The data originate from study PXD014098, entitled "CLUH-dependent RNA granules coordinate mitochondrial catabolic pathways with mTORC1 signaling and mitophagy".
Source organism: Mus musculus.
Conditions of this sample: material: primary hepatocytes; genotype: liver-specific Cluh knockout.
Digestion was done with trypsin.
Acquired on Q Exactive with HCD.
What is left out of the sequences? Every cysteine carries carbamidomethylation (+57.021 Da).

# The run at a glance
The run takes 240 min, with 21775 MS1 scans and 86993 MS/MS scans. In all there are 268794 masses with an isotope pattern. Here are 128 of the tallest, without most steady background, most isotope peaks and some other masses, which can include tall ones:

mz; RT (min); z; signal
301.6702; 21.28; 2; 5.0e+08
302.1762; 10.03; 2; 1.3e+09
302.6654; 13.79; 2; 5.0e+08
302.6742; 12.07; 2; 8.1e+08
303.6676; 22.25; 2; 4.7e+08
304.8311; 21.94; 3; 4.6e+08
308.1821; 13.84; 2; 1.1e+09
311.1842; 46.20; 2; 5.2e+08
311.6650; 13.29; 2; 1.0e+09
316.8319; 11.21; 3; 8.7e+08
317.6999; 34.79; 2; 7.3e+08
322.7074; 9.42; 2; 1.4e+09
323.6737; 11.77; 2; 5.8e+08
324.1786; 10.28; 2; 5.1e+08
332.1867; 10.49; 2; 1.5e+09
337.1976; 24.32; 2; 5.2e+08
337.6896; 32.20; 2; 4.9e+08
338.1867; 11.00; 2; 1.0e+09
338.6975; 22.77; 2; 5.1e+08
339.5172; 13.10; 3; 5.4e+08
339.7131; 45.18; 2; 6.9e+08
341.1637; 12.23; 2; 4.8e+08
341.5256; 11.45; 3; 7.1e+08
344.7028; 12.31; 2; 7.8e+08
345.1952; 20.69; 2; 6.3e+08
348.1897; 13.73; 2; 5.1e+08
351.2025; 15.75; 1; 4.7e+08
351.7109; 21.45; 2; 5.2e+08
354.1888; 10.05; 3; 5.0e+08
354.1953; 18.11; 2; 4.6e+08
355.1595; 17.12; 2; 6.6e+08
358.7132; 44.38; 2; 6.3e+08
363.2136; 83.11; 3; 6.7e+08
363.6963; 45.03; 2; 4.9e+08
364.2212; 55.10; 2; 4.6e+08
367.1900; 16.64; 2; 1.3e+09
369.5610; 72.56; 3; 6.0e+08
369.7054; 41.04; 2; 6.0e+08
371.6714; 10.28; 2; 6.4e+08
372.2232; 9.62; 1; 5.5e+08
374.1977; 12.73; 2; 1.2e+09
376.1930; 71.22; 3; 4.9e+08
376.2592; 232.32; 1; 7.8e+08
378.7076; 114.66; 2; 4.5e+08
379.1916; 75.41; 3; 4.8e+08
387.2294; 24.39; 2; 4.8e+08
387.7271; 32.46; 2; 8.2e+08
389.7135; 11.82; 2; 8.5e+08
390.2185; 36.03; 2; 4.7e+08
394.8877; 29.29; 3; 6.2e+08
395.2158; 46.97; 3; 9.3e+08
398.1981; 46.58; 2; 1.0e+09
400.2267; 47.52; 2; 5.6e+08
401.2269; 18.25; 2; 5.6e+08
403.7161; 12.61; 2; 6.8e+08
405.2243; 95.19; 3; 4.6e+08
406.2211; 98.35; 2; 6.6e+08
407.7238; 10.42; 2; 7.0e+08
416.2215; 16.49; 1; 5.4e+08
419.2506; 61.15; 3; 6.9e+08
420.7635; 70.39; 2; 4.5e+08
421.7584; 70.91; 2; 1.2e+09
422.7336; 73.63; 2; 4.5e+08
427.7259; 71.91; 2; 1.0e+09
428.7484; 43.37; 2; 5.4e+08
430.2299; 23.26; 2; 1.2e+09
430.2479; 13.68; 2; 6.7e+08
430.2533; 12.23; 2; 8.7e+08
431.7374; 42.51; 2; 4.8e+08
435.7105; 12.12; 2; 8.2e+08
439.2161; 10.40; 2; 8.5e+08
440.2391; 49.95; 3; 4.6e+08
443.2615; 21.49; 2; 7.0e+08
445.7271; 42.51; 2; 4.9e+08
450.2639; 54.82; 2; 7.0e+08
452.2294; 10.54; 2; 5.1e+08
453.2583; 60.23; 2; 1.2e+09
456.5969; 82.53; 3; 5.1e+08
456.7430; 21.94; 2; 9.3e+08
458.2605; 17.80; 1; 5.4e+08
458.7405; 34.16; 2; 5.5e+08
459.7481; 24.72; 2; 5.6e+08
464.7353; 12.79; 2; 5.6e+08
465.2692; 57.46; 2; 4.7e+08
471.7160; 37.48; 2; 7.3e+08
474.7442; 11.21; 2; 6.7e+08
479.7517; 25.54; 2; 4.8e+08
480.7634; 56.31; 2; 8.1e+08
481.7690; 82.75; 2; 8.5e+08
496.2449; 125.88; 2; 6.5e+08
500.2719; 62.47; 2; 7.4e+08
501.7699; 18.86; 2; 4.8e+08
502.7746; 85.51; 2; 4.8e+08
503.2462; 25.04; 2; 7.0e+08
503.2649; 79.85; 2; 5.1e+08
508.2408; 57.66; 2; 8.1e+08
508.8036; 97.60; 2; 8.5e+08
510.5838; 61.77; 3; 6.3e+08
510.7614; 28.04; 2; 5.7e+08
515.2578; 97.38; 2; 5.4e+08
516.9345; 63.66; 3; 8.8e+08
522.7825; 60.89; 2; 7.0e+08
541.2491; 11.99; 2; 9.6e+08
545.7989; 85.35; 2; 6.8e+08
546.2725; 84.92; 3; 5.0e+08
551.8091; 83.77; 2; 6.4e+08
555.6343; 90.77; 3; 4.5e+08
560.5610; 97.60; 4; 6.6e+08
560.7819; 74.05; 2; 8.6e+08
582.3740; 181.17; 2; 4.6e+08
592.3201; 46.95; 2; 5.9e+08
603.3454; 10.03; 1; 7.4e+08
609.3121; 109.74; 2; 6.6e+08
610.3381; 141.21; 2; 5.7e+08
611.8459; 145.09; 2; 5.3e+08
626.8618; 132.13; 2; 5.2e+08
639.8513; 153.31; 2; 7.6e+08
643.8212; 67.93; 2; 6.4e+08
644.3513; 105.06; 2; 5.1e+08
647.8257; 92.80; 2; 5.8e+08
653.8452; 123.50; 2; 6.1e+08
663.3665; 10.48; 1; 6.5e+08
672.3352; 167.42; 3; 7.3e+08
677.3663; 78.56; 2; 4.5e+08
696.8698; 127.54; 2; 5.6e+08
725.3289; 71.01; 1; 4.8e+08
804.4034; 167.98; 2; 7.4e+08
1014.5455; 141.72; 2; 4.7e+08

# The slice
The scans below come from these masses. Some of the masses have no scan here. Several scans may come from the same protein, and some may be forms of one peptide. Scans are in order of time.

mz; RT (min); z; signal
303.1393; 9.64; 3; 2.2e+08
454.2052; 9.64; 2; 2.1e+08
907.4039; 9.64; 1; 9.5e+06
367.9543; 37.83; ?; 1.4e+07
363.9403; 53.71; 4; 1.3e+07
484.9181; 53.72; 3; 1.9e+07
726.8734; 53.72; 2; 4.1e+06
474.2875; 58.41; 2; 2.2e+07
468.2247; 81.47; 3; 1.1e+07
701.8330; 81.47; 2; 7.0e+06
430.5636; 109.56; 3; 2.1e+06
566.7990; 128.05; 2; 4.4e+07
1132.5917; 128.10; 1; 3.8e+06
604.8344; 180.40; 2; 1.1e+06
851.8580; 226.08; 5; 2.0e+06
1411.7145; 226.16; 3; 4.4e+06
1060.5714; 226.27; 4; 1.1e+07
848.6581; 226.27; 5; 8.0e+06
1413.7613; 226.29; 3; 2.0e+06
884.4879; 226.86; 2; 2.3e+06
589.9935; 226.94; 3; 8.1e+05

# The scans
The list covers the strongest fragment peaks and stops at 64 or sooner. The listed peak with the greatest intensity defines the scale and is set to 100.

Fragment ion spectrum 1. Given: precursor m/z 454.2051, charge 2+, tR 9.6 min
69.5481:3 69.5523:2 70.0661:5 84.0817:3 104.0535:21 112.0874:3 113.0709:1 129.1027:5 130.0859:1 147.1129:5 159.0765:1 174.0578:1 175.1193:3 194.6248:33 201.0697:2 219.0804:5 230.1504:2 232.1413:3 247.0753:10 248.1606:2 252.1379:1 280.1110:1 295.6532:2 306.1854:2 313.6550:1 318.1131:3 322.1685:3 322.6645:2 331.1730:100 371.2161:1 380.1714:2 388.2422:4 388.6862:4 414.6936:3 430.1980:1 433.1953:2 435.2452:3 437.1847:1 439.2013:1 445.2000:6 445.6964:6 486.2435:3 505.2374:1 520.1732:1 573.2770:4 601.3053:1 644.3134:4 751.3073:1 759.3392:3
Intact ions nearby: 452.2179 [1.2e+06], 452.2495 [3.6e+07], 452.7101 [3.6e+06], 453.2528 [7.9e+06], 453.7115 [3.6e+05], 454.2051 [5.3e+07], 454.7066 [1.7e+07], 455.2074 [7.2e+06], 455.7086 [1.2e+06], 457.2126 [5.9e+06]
Marked peaks:
- 331.1730: y(6)++
- 104.0535: Imm-M
- 247.0753: b(2)
- 445.6964: parent-NH3++
- 445.2000: parent-H2O++
- 219.0804: a(2)
- 388.2422: y(3)
- 388.6862: y(7)++
- 644.3134: y(6)-NH3
- 573.2770: y(5)-NH3
- 318.1131: b(3)
- 232.1413: y(2)
- 112.0874: Imm-R-NH3
- 175.1193: y(1)
- 322.1685: y(6)-H2O++
- 486.2435: y(4)-NH3
- 759.3392: y(7)-NH3
- 380.1714: y(7)-NH3++
- 295.6532: y(5)++
- 520.1732: b(5)
- 252.1379: y(4)++
- 159.0765: internal AS
- 371.2161: y(3)-NH3
Proposed peptides:
1) MDASDRGR	0.99

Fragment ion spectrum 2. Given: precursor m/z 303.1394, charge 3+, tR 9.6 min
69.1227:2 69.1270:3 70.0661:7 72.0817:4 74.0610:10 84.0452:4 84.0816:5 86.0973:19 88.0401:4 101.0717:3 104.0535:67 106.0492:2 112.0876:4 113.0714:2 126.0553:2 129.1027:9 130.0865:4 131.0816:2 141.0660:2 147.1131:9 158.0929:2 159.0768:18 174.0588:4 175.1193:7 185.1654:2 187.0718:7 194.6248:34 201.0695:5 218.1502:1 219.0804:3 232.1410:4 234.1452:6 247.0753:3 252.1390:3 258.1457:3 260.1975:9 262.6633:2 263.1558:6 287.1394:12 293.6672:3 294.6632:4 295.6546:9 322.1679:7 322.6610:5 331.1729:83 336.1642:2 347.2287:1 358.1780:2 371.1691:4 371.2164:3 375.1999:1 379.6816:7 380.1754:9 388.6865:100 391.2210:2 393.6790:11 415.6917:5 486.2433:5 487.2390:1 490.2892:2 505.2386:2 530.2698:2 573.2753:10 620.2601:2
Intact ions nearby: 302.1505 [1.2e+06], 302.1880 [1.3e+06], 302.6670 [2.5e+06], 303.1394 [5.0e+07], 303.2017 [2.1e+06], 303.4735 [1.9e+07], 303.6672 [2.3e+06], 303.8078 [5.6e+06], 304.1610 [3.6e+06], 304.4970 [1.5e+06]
Same neutral mass as scan 1, at another charge and at about the same time. The peaks in common include that scan's b(2), y(1), y(2), y(4)++, y(5)++, y(6)++ and y(7)++.
Marked peaks:
- 388.6865: y(7)++
- 331.1729: y(6)++
- 104.0535: Imm-M
- 194.6248: y(3)++
- 159.0768: internal AS
- 287.1394: y(5)-NH3++
- 573.2753: y(5)-NH3
- 295.6546: y(5)++
- 380.1754: y(7)-NH3++
- 379.6816: y(7)-H2O++
- 322.1679: y(6)-H2O++
- 175.1193: y(1)
- 187.0718: internal DA
- 486.2433: y(4)-NH3
- 322.6610: y(6)-NH3++
- 232.1410: y(2)
- 112.0876: Imm-R-NH3
- 88.0401: Imm-D
- 247.0753: b(2)
- 219.0804: a(2)
- 252.1390: y(4)++
- 371.2164: y(3)-NH3
- 131.0816: internal AS-CO
- 141.0660: internal AS-H2O
- 158.0929: y(1)-NH3
Proposed peptides:
1) MDASDRGR	0.99

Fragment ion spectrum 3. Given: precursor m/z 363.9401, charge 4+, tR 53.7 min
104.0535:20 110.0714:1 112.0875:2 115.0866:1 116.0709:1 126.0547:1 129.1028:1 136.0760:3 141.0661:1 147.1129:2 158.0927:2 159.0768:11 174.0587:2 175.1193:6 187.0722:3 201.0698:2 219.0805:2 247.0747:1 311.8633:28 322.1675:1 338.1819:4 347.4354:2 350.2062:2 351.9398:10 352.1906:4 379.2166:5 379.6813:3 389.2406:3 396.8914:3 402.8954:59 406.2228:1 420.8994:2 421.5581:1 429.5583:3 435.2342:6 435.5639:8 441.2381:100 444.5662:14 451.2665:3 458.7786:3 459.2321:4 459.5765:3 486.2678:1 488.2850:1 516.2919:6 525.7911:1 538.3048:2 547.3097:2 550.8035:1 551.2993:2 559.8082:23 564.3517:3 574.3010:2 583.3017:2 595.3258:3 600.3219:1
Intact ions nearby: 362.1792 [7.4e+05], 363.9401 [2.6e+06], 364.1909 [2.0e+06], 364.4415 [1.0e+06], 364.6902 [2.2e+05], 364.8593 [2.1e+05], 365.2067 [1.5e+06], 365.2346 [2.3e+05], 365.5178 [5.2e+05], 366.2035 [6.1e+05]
Marked peaks:
- 441.2381: y(11)+++
- 402.8954: y(10)+++
- 311.8633: y(7)+++
- 559.8082: y(9)-NH3++
- 104.0535: Imm-M
- 159.0768: internal AS
- 516.2919: y(8)-NH3++
- 175.1193: y(1)
- 379.2166: y(9)+++
- 338.1819: y(2)
- 389.2406: y(6)++
- 564.3517: y(4)
- 458.7786: y(7)-NH3++
- 136.0760: Imm-Y
- 187.0722: internal DA
- 451.2665: y(3)
- 595.3258: y(10)-NH3++
- 350.2062: y(8)+++
- 112.0875: Imm-R-NH3
- 219.0805: a(2)
- 158.0927: y(1)-NH3
- 141.0661: internal AS-H2O
- 247.0747: b(2)
Proposed peptides:
1) MDASDRGRLLYR	0.99

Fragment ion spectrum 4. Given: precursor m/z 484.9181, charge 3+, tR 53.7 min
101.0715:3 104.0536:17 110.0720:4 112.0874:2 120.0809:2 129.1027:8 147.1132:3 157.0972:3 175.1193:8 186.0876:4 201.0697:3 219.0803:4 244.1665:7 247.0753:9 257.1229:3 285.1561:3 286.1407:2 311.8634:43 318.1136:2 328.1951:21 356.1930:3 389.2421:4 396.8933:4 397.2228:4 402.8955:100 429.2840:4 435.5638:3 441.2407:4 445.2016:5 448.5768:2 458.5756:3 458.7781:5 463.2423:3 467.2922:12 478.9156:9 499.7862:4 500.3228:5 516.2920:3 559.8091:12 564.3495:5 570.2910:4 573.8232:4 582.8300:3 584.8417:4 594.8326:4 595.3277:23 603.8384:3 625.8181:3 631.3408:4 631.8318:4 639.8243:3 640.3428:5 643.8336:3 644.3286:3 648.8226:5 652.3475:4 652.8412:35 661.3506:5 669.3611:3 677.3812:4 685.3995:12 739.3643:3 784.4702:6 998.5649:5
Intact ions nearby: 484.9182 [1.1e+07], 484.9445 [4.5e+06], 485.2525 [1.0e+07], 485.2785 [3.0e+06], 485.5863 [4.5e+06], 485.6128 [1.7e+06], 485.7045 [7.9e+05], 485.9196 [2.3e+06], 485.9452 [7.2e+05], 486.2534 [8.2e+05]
Same neutral mass as scan 3, in a different charge state and at about the same time. The peaks in common include that scan's b(2), y(1), y(4), y(6)++, y(10)+++ and y(11)+++.
Marked peaks:
- 402.8955: y(10)+++
- 652.8412: y(11)-NH3++
- 595.3277: y(10)-NH3++
- 104.0536: Imm-M
- 467.2922: y(7)++
- 559.8091: y(9)-NH3++
- 247.0753: b(2)
- 478.9156: parent-H2O+++
- 175.1193: y(1)
- 564.3495: y(4)
- 445.2016: b(8)++
- 661.3506: y(11)++
- 458.7781: y(7)-NH3++
- 389.2421: y(6)++
- 219.0803: a(2)
- 594.8326: y(10)-H2O++
- 652.3475: y(11)-H2O++
- 441.2407: y(11)+++
- 516.2920: y(8)-NH3++
- 603.8384: y(10)++
- 639.8243: b(11)++
- 318.1136: b(3)
- 112.0874: Imm-R-NH3
Proposed peptides:
1) MDASDRGRLLYR	0.99
Looks chimeric with: VGQAVDVVGQAGKPK, charge 3, m/z 484.94; its peaks: y(1) 147.1132, b(2) 157.0972, y(2) 244.1665, b(3) 285.1561, b(4) 356.1930, y(4) 429.2840, y(5) 500.3228, b(6) 570.2910, b(7) 669.3611, y(7) 685.3995, y(8) 784.4702, y(10) 998.5649

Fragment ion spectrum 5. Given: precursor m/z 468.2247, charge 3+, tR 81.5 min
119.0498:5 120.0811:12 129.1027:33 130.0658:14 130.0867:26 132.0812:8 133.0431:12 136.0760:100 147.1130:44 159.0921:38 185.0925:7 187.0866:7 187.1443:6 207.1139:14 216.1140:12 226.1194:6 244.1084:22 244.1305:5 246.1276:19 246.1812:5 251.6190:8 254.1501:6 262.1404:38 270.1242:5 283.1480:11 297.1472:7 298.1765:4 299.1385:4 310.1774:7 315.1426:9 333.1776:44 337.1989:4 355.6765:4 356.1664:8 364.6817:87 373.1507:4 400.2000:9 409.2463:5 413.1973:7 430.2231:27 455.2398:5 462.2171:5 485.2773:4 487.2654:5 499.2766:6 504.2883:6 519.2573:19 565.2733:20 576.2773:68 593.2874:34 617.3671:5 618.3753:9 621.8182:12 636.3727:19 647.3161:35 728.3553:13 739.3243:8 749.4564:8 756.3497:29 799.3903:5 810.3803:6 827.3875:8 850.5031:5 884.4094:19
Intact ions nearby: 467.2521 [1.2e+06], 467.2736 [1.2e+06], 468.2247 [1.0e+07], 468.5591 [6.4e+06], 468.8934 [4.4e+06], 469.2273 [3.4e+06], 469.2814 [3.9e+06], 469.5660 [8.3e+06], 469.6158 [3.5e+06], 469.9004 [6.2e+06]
Marked peaks:
- 136.0760: Imm-Y
- 576.2773: y(5)
- 333.1776: y(3)
- 147.1130: y(1)
- 159.0921: Imm-W
- 262.1404: y(2)
- 647.3161: y(6)
- 593.2874: b(4)
- 129.1027: y(1)-H2O
- 756.3497: b(5)
- 430.2231: b(3)
- 130.0867: y(1)-NH3
- 244.1084: internal GW
- 565.2733: y(9)++
- 519.2573: y(4)
- 246.1276: a(2)
- 884.4094: b(7)
- 728.3553: a(5)
- 621.8182: y(10)++
- 216.1140: internal GW-CO
- 133.0431: a(1)
- 827.3875: b(6)
- 739.3243: b(5)-NH3
- 251.6190: y(4)-NH3++
- 297.1472: b(4)++
- 413.1973: b(3)-NH3
- 810.3803: y(7)
- 799.3903: a(6)
- 462.2171: parent-H2O+++
- 244.1305: y(2)-H2O
- 373.1507: internal WAD
Proposed peptides:
1) CLRYYAGWADK	0.99

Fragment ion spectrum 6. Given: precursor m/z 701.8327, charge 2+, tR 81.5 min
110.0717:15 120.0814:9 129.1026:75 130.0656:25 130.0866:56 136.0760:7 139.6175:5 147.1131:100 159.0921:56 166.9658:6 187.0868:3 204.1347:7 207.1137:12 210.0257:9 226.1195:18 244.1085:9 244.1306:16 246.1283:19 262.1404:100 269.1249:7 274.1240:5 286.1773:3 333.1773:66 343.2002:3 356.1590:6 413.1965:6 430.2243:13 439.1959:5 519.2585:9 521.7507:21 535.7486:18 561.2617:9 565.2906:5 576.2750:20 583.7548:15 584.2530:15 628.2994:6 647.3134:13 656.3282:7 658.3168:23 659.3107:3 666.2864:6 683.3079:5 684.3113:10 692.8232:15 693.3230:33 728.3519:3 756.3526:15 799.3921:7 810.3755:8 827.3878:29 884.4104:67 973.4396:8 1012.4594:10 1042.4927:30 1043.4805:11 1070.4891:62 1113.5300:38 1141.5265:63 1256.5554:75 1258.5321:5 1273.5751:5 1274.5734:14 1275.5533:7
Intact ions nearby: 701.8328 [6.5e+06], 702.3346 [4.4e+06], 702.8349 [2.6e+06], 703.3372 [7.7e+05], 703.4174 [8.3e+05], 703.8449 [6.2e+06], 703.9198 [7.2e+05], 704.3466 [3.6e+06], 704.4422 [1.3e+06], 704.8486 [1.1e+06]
The same neutral mass as scan 5, at another charge and at about the same time. Shared peaks include scan 5's b(7), y(1), y(2), y(3), y(4), y(5), y(6) and y(7).
Marked peaks:
- 147.1131: y(1)
- 262.1404: y(2)
- 129.1026: y(1)-H2O
- 1256.5554: b(10)
- 884.4104: b(7)
- 333.1773: y(3)
- 1141.5265: b(9)
- 1070.4891: b(8)
- 159.0921: Imm-W
- 130.0866: y(1)-NH3
- 1113.5300: a(9)
- 693.3230: parent-NH3++
- 1042.4927: a(8)
- 827.3878: b(6)
- 576.2750: y(5)
- 246.1283: a(2)
- 535.7486: b(8)++
- 244.1306: y(2)-H2O
- 692.8232: parent-H2O++
- 756.3526: b(5)
- 647.3134: y(6)
- 430.2243: b(3)
- 519.2585: y(4)
- 244.1085: internal GW
- 973.4396: y(8)
- 810.3755: y(7)
- 136.0760: Imm-Y
- 799.3921: a(6)
- 413.1965: b(3)-NH3
- 274.1240: b(2)
- 728.3519: a(5)
Proposed peptides:
1) CLRYYAGWADK	0.99

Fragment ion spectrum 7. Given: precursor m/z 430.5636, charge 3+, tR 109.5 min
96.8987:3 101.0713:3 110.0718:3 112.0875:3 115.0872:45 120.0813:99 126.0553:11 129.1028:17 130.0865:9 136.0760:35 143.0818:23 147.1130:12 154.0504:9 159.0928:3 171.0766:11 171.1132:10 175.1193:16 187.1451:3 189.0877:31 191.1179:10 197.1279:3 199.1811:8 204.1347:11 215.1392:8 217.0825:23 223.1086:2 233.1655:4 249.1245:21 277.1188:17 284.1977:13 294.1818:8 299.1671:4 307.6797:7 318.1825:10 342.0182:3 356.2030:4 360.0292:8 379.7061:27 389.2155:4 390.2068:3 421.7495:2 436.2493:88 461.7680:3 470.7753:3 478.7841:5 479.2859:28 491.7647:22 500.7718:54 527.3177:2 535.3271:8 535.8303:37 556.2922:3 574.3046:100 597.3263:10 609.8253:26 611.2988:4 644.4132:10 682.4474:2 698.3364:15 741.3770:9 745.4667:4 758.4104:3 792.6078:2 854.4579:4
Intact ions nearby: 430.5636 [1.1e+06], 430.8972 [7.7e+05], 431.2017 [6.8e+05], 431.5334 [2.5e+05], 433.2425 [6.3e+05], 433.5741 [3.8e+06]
Marked peaks:
- 574.3046: y(9)++
- 120.0813: Imm-F
- 436.2493: y(7)++
- 500.7718: y(8)++
- 115.0872: a(2)
- 379.7061: y(6)++
- 609.8253: y(10)++
- 143.0818: b(2)
- 491.7647: y(8)-H2O++
- 249.1245: internal FQ[+0.9840]-CO
- 277.1188: internal FQ[+0.9840]
- 175.1193: y(1)
- 597.3263: y(4)-NH3
- 171.1132: internal LG
- 741.3770: y(6)-NH3
- 307.6797: y(4)++
- 299.1671: y(4)-NH3++
- 854.4579: y(7)-NH3
- 758.4104: y(6)
- 159.0928: Imm-W
- 112.0875: Imm-R-NH3
Proposed peptides:
1) AAFQ[+0.9840]LGSPWRR	0.99

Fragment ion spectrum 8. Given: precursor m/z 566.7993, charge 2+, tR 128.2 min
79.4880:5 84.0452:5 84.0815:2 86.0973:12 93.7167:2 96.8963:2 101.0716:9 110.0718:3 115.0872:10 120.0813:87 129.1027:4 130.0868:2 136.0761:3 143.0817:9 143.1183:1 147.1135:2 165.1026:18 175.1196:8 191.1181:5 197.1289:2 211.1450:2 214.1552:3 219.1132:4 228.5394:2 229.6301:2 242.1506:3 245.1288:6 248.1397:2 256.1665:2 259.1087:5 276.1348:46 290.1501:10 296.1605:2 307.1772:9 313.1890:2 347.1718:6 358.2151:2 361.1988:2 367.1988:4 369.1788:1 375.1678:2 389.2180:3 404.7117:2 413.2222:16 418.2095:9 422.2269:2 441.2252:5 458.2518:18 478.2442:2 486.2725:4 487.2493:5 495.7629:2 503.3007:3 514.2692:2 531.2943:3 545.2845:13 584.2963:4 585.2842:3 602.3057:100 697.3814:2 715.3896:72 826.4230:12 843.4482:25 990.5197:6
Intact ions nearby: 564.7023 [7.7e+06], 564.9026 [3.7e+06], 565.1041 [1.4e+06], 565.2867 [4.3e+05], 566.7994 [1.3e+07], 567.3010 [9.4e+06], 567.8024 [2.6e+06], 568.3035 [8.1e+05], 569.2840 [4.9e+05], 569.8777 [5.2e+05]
Relative to scan 7, the neutral mass is about 157.08 Da lighter. Recurring here: scan 7's b(2) and y(1). Moved by the same mass, divided by the ion's charge: scan 7's y(8)++ to 422.2269 (y(7)++ here), y(9)++ to 495.7629 (y(8)++ here).
Marked peaks:
- 602.3057: y(5)
- 120.0813: Imm-F
- 715.3896: y(6)
- 276.1348: internal FQ
- 843.4482: y(7)
- 458.2518: y(3)
- 413.2222: y(7)-H2O++
- 545.2845: y(4)
- 826.4230: y(7)-NH3
- 86.0973: Imm-L/I
- 290.1501: b(3)
- 115.0872: a(2)
- 418.2095: b(4)
- 143.0817: b(2)
- 101.0716: Imm-Q
- 175.1196: y(1)
- 990.5197: y(8)
- 347.1718: internal AFQ
- 441.2252: y(3)-NH3
- 191.1181: internal AF-CO
- 84.0452: Imm-Q-NH3
- 487.2493: y(8)-NH3++
- 219.1132: internal AF
- 584.2963: y(5)-H2O
- 503.3007: a(5)
- 531.2943: b(5)
- 242.1506: internal QL
- 389.2180: internal FQL
- 214.1552: internal QL-CO
- 585.2842: y(5)-NH3
- 495.7629: y(8)++
- 422.2269: y(7)++
- 697.3814: y(6)-H2O
- 361.1988: y(2)
- 514.2692: b(5)-NH3
- 248.1397: internal FQ-CO
Proposed peptides:
1) AAFQLGSPWR	0.99

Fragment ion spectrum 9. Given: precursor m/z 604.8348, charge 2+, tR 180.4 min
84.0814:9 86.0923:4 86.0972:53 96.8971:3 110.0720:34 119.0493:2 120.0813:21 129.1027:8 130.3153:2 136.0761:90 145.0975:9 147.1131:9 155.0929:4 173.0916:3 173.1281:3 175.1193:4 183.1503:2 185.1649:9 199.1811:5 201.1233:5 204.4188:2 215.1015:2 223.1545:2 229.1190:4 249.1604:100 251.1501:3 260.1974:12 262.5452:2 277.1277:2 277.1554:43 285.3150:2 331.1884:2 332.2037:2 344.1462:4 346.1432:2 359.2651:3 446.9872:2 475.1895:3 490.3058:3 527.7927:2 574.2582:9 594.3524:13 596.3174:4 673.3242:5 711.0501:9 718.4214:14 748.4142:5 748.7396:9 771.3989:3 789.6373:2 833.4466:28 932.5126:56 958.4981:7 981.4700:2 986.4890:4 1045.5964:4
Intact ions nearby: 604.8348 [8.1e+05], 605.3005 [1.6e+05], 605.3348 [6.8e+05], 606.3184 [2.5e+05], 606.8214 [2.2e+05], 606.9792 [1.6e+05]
Marked peaks:
- 249.1604: a(2)
- 136.0761: Imm-Y
- 932.5126: y(8)
- 86.0972: Imm-L/I
- 277.1554: b(2)
- 833.4466: y(7)
- 718.4214: y(6)
- 260.1974: y(2)
- 84.0814: Imm-K-NH3
- 147.1131: y(1)
- 129.1027: y(1)-H2O
- 201.1233: internal DL-CO
- 344.1462: internal DLD
- 1045.5964: y(9)
- 596.3174: parent-NH3++
- 229.1190: internal DL
- 490.3058: y(4)
- 359.2651: y(3)
- 475.1895: internal DLDM
- 346.1432: internal DMV
- 215.1015: internal VD
Proposed peptides:
1) YLVDLDMVLK	0.99

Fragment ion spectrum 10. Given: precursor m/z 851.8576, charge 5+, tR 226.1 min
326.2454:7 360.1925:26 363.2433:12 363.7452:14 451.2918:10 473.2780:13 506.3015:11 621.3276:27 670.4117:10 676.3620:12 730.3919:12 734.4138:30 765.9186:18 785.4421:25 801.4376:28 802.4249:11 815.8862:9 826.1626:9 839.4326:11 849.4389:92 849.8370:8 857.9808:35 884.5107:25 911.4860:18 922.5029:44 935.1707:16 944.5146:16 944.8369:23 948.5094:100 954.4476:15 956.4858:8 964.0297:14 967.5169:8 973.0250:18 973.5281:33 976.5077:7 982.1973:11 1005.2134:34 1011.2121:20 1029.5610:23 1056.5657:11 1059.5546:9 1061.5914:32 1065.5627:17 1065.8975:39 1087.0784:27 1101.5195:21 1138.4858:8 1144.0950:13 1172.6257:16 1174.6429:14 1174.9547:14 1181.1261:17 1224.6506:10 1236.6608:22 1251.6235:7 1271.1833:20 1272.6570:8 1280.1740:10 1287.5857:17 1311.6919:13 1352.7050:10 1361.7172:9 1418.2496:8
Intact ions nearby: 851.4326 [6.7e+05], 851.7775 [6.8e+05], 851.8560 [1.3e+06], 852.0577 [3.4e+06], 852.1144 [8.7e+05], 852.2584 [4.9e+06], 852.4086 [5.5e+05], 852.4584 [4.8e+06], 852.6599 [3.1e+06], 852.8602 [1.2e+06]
Marked peaks:
- 948.5094: y(8)
- 849.4389: y(7)
- 922.5029: b(16)++
- 1065.8975: b(28)+++ iso1
- 857.9808: b(15)++
- 973.5281: b(17)++ iso1
- 1061.5914: y(9)
- 734.4138: y(6)
- 801.4376: b(14)++
- 621.3276: y(5)
- 1087.0784: b(19)++
- 360.1925: internal PYV
- 785.4421: y(7)-CH4SO
- 884.5107: y(8)-CH4SO
- 1029.5610: b(18)++
- 1236.6608: b(22)++
- 1011.2121: b(27)+++
- 911.4860: b(24)+++
- 973.0250: b(17)++
- 765.9186: b(13)++
- 1065.5627: b(28)+++
- 944.5146: b(25)+++
- 1172.6257: b(21)++
- 964.0297: b(17)-H2O++
- 1144.0950: b(20)++
- 473.2780: internal PYVI
- 1311.6919: y(11)
- 730.3919: b(12)++
- 506.3015: y(4)
- 982.1973: b(26)+++
- 1224.6506: y(10)
- 670.4117: y(6)-CH4SO
Proposed peptides:
1) LADLIERDRTYLAALETLDNGKPYVISYLVDLDM[+15.9949]VLK	0.99
Looks chimeric with: VLILGSGGLSIGQAGEFDYSGSQAVK, charge 3, m/z 851.78; its peaks: b(3) 326.2454, y(7) 676.3620, y(8) 839.4326, y(10) 1101.5195, y(12) 1287.5857

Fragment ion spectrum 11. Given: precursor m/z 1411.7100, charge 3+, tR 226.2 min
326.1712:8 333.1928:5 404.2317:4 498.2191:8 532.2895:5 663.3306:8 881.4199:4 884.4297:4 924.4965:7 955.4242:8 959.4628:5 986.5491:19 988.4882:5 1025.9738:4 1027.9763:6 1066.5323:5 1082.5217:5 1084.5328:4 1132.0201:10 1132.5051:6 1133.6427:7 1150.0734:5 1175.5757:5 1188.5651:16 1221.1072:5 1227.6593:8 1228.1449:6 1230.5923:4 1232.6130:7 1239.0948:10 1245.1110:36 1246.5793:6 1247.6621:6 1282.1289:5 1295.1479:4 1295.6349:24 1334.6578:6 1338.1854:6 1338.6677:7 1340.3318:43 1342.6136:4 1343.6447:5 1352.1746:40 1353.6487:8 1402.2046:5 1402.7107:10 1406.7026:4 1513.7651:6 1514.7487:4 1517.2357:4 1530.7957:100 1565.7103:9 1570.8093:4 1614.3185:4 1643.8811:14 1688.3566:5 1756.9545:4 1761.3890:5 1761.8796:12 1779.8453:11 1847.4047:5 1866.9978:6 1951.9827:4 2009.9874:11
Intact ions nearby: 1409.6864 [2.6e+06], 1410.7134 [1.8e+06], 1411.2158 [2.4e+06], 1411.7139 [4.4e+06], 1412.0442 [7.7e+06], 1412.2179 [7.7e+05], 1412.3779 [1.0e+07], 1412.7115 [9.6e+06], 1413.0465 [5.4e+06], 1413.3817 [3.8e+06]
Marked peaks:
- 1530.7957: y(12)
- 1340.3318: y(34)+++
- 1352.1746: b(24)++
- 1295.6349: b(23)++
- 986.5491: y(8)
- 1643.8811: y(13)
- 1761.8796: y(29)++ iso1
- 1779.8453: b(15)
- 2009.9874: y(34)++
- 1239.0948: b(22)++
- 663.3306: y(5)
- 1227.6593: y(21)++
- 498.2191: internal PIDGD
- 326.1712: internal PID
- 1247.6621: y(10)
- 1513.7651: y(12)-NH3
- 1343.6447: b(24)-NH3++
- 1847.4047: y(31)++
- 1066.5323: b(19)++
- 532.2895: y(4)
- 1761.3890: y(29)++
- 333.1928: y(2)
- 988.4882: b(17)++
- 1756.9545: y(14)
- 1570.8093: y(26)++
- 881.4199: b(15)-H2O++
- 1614.3185: y(27)++
- 1230.5923: b(22)-NH3++
- 404.2317: y(3)
Proposed peptides:
1) TIPIDGDFFSYTRHEPVGVCGQIIPWNFPLLMQAWK	0.90

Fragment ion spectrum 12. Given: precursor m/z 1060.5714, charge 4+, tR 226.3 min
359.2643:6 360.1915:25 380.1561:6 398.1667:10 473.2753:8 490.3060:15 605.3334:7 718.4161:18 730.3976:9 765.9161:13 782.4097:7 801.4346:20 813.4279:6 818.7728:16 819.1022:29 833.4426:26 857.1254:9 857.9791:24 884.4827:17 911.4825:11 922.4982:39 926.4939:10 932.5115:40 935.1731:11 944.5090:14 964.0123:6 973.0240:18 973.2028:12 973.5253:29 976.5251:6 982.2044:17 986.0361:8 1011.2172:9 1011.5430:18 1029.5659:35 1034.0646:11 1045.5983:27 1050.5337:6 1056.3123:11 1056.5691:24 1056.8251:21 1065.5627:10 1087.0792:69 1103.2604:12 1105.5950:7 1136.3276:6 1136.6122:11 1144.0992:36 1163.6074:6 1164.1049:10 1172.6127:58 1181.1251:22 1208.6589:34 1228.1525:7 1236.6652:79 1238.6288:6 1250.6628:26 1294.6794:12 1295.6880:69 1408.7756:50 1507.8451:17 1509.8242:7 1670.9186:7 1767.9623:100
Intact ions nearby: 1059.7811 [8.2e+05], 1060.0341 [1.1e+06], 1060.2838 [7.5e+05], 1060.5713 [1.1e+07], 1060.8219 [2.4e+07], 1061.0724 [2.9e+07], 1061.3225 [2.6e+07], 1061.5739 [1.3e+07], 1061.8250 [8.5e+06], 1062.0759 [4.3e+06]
Compared with scan 10, the neutral mass is about 16.00 Da lighter. Recurring here: scan 10's b(20)++, b(21)++, b(22)++, b(24)+++, b(25)+++, b(26)+++, b(27)+++ and b(28)+++. Moved by the same mass: scan 10's y(4) to 490.3060, y(5) to 605.3334, y(6) to 718.4161, y(7) to 833.4426, y(8) to 932.5115.
Marked peaks:
- 1767.9623: y(15)
- 1236.6652: b(22)++
- 1087.0792: b(19)++
- 1295.6880: y(11)
- 1172.6127: b(21)++
- 1408.7756: y(12)
- 932.5115: y(8)
- 922.4982: b(16)++
- 1144.0992: b(20)++
- 1029.5659: b(18)++
- 1208.6589: y(10)
- 973.5253: b(17)++ iso1
- 1045.5983: y(9)
- 1250.6628: b(33)+++
- 833.4426: y(7)
- 360.1915: internal PYV
- 1056.5691: parent-NH3++++ iso1
- 857.9791: b(15)++
- 1056.8251: parent-NH3++++ iso2
- 801.4346: b(14)++
- 1011.5430: b(27)+++ iso1
- 973.0240: b(17)++
- 718.4161: y(6)
- 1507.8451: y(13)
- 884.4827: y(15)++
- 982.2044: b(26)+++
- 490.3060: y(4)
- 944.5090: b(25)+++
- 765.9161: b(13)++
- 1103.2604: b(29)+++
- 1034.0646: y(18)++
- 911.4825: b(24)+++
- 1056.3123: parent-NH3++++
- 1065.5627: b(28)+++
- 926.4939: b(8)
- 1164.1049: b(21)-NH3++
- 857.1254: b(23)+++
- 730.3976: b(12)++
- 1011.2172: b(27)+++
- 473.2753: y(4)-NH3
- 1228.1525: b(22)-NH3++
- 605.3334: y(5)
- 1670.9186: y(14)
- 359.2643: y(3)
- 1163.6074: b(21)-H2O++
- 964.0123: b(17)-H2O++
Proposed peptides:
1) LADLIERDRTYLAALETLDNGKPYVISYLVDLDMVLK	0.99

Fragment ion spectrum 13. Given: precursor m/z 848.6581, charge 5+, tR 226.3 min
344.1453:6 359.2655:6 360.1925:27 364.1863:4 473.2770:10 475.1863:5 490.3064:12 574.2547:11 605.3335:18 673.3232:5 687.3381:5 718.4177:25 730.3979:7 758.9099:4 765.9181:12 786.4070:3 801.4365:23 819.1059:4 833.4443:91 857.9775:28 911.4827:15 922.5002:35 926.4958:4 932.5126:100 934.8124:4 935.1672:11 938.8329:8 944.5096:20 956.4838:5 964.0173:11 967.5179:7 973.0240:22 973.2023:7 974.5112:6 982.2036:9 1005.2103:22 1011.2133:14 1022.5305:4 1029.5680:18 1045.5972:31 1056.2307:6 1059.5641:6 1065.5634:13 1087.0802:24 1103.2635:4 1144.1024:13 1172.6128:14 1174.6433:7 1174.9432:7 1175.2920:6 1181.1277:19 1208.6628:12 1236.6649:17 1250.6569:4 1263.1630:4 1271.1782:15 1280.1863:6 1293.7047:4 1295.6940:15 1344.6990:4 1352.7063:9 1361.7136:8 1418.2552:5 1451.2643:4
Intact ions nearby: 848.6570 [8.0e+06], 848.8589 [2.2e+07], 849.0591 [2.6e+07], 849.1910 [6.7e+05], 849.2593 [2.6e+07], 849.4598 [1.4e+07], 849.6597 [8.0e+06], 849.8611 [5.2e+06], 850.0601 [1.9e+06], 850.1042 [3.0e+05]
The same neutral mass as scan 12, at another charge and at about the same time. Shared peaks include scan 12's y(4), y(5), y(6), y(7), y(8), y(9), y(10) and y(11).
Marked peaks:
- 932.5126: y(8)
- 833.4443: y(7)
- 922.5002: b(16)++
- 1045.5972: y(9)
- 857.9775: b(15)++
- 360.1925: internal PYV
- 718.4177: y(6)
- 1087.0802: b(19)++
- 801.4365: b(14)++
- 973.0240: b(17)++
- 944.5096: b(25)+++
- 605.3335: y(5)
- 1029.5680: b(18)++
- 1236.6649: b(22)++
- 1295.6940: y(11)
- 911.4827: b(24)+++
- 1172.6128: b(21)++
- 1011.2133: b(27)+++
- 1144.1024: b(20)++
- 1065.5634: b(28)+++
- 765.9181: b(13)++
- 490.3064: y(4)
- 1208.6628: y(10)
- 964.0173: b(17)-H2O++
- 473.2770: y(4)-NH3
- 982.2036: b(26)+++
- 730.3979: b(12)++
- 344.1453: internal DLD
- 359.2655: y(3)
- 475.1863: internal DLDM
- 364.1863: internal ISY
- 1103.2635: b(29)+++
- 1250.6569: b(33)+++
- 926.4958: b(8)
- 1263.1630: y(22)++
Proposed peptides:
1) LADLIERDRTYLAALETLDNGKPYVISYLVDLDMVLK	0.99

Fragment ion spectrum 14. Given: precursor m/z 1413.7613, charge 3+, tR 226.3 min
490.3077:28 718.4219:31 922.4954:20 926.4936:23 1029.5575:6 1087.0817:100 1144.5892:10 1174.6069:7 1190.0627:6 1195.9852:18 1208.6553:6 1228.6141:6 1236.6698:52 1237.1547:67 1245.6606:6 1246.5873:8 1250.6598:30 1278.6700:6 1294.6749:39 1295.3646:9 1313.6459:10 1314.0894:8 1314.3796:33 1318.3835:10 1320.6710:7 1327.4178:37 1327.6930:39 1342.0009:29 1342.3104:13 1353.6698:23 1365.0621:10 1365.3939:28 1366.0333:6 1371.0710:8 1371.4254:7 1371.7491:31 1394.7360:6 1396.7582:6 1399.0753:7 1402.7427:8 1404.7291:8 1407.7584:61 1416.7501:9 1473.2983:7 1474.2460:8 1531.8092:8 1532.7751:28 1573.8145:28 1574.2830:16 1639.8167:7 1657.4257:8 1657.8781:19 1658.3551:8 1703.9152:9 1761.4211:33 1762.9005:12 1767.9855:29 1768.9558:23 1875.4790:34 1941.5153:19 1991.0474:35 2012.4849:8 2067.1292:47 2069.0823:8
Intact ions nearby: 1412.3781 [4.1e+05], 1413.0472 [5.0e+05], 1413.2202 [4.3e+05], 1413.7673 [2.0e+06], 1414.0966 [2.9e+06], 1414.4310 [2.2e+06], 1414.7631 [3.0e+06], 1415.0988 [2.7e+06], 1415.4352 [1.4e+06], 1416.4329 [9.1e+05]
Same neutral mass as scan 12, at another charge and at about the same time. Shared peaks include scan 12's b(16)++, b(18)++, b(19)++, b(22)++, y(4), y(6), y(10) and y(15).
Marked peaks:
- 1087.0817: b(19)++
- 1407.7584: parent-H2O+++
- 1236.6698: b(22)++
- 2067.1292: y(18)
- 1875.4790: b(33)++
- 1761.4211: b(31)++
- 718.4219: y(6)
- 1767.9855: y(15)
- 490.3077: y(4)
- 926.4936: b(8)
- 922.4954: b(16)++
- 1703.9152: b(30)++
- 1278.6700: y(11)-NH3
- 1208.6553: y(10)
- 1029.5575: b(18)++
Proposed peptides:
1) LADLIERDRTYLAALETLDNGKPYVISYLVDLDMVLK	0.90

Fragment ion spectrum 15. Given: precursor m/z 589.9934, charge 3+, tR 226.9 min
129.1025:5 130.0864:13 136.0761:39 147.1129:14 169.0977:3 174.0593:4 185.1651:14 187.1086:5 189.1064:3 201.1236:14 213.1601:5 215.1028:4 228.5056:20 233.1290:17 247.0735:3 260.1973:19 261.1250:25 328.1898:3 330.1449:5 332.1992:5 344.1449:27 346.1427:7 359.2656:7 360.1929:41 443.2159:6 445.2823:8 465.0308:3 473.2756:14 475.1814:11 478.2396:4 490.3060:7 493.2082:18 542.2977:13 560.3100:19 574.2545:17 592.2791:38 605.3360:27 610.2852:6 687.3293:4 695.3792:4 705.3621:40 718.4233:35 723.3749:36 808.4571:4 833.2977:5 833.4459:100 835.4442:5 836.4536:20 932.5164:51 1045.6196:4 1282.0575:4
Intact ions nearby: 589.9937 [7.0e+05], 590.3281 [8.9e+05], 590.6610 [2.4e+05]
Compared with scan 9, this peptide measures about 559.30 Da heavier. Shared peaks include that scan's y(1), y(2), y(3), y(4), y(6), y(7) and y(8). Shifted by that mass: that scan's b(2) to 836.4536 (b(7) here).
Marked peaks:
- 833.4459: y(7)
- 932.5164: y(8)
- 360.1929: b(3)
- 705.3621: b(6)-H2O
- 136.0761: Imm-Y
- 723.3749: b(6)
- 718.4233: y(6)
- 605.3360: y(5)
- 344.1449: internal DLD
- 261.1250: b(2)
- 836.4536: b(7)
- 260.1973: y(2)
- 560.3100: b(5)
- 233.1290: a(2)
- 185.1651: internal VI-CO
- 473.2756: b(4)
- 147.1129: y(1)
- 201.1236: internal IS
- 542.2977: b(5)-H2O
- 130.0864: y(1)-NH3
- 445.2823: a(4)
- 490.3060: y(4)
- 346.1427: internal DMV
- 359.2656: y(3)
- 443.2159: internal VDLD
- 129.1025: y(1)-H2O
- 187.1086: internal VD-CO
- 213.1601: internal VI
- 332.1992: a(3)
- 695.3792: a(6)
- 215.1028: internal VD
- 808.4571: a(7)
- 247.0735: internal DM
- 328.1898: internal LVD
Proposed peptides:
1) PYVISYLVDLDMVLK	0.99

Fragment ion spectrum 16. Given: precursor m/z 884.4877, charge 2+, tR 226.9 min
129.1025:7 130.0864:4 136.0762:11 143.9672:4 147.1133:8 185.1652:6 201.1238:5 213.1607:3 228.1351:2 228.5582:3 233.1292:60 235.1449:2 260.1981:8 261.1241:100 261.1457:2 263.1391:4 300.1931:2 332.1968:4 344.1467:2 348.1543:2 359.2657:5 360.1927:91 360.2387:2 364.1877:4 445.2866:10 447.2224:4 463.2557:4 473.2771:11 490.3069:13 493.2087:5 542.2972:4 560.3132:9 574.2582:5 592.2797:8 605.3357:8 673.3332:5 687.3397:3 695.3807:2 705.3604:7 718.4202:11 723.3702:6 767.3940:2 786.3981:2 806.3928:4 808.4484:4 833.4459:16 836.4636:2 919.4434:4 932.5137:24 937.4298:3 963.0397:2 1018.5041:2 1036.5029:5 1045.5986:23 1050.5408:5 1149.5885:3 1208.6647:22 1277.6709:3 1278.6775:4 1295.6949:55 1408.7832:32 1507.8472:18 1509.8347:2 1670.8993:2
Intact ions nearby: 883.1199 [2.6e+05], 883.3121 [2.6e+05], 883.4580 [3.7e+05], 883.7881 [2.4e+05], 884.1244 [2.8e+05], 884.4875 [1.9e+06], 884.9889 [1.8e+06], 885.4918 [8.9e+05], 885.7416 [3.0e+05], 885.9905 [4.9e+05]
The same neutral mass as scan 15, at another charge and at about the same time. Shared peaks include that scan's y(1), y(2), y(3), y(4), y(5), y(6), y(7) and y(8).
Marked peaks:
- 261.1241: b(2)
- 360.1927: b(3)
- 233.1292: a(2)
- 1295.6949: y(11)
- 1408.7832: y(12)
- 932.5137: y(8)
- 1045.5986: y(9)
- 1208.6647: y(10)
- 1507.8472: y(13)
- 833.4459: y(7)
- 490.3069: y(4)
- 473.2771: b(4)
- 136.0762: Imm-Y
- 718.4202: y(6)
- 560.3132: b(5)
- 147.1133: y(1)
- 605.3357: y(5)
- 260.1981: y(2)
- 705.3604: b(6)-H2O
- 129.1025: y(1)-H2O
- 723.3702: b(6)
- 185.1652: internal VI-CO
- 201.1238: internal IS
- 359.2657: y(3)
- 263.1391: internal YV
- 364.1877: internal ISY
- 1278.6775: b(11)
- 463.2557: internal YVIS
- 542.2972: b(5)-H2O
- 130.0864: y(1)-NH3
- 332.1968: a(3)
- 213.1607: internal VI
- 1277.6709: y(11)-H2O
- 836.4636: b(7)
- 300.1931: internal VIS
- 1670.8993: y(14)
- 235.1449: internal YV-CO
- 695.3807: a(6)
- 344.1467: internal DLD
Proposed peptides:
1) PYVISYLVDLDMVLK	0.99

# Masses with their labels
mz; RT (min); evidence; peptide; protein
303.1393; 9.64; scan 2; MDASDRGR; Aldh2
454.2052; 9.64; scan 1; MDASDRGR; Aldh2
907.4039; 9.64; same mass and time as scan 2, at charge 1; MDASDRGR; Aldh2
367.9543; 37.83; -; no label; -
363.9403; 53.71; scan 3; MDASDRGRLLYR; Aldh2
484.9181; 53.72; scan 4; MDASDRGRLLYR; Aldh2
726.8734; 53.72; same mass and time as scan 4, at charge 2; MDASDRGRLLYR; Aldh2
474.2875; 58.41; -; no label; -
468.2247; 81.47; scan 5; CLRYYAGWADK; Aldh2
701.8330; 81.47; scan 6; CLRYYAGWADK; Aldh2
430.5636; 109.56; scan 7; AAFQ[+0.9840]LGSPWRR; Aldh2
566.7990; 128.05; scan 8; AAFQLGSPWR; Aldh2
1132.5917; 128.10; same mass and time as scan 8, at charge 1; AAFQLGSPWR; Aldh2
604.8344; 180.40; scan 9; YLVDLDMVLK; Aldh2
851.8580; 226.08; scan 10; LADLIERDRTYLAALETLDNGKPYVISYLVDLDM[+15.9949]VLK; Aldh2
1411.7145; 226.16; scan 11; TIPIDGDFFSYTRHEPVGVCGQIIPWNFPLLMQAWK; Aldh2
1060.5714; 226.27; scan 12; LADLIERDRTYLAALETLDNGKPYVISYLVDLDMVLK; Aldh2
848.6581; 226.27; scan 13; LADLIERDRTYLAALETLDNGKPYVISYLVDLDMVLK; Aldh2
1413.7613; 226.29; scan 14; LADLIERDRTYLAALETLDNGKPYVISYLVDLDMVLK; Aldh2
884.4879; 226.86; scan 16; PYVISYLVDLDMVLK; Aldh2
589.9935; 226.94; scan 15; PYVISYLVDLDMVLK; Aldh2

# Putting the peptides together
- Scans 1, 2, 3, 4, 5, 6, 7, 8, 9, 10, 11, 12, 13, 14, 15 and 16: 9 peptides of Aldehyde dehydrogenase, mitochondrial (Aldh2, P47738). These scans cover residues 87-157 and 162-197 of its 519 residues.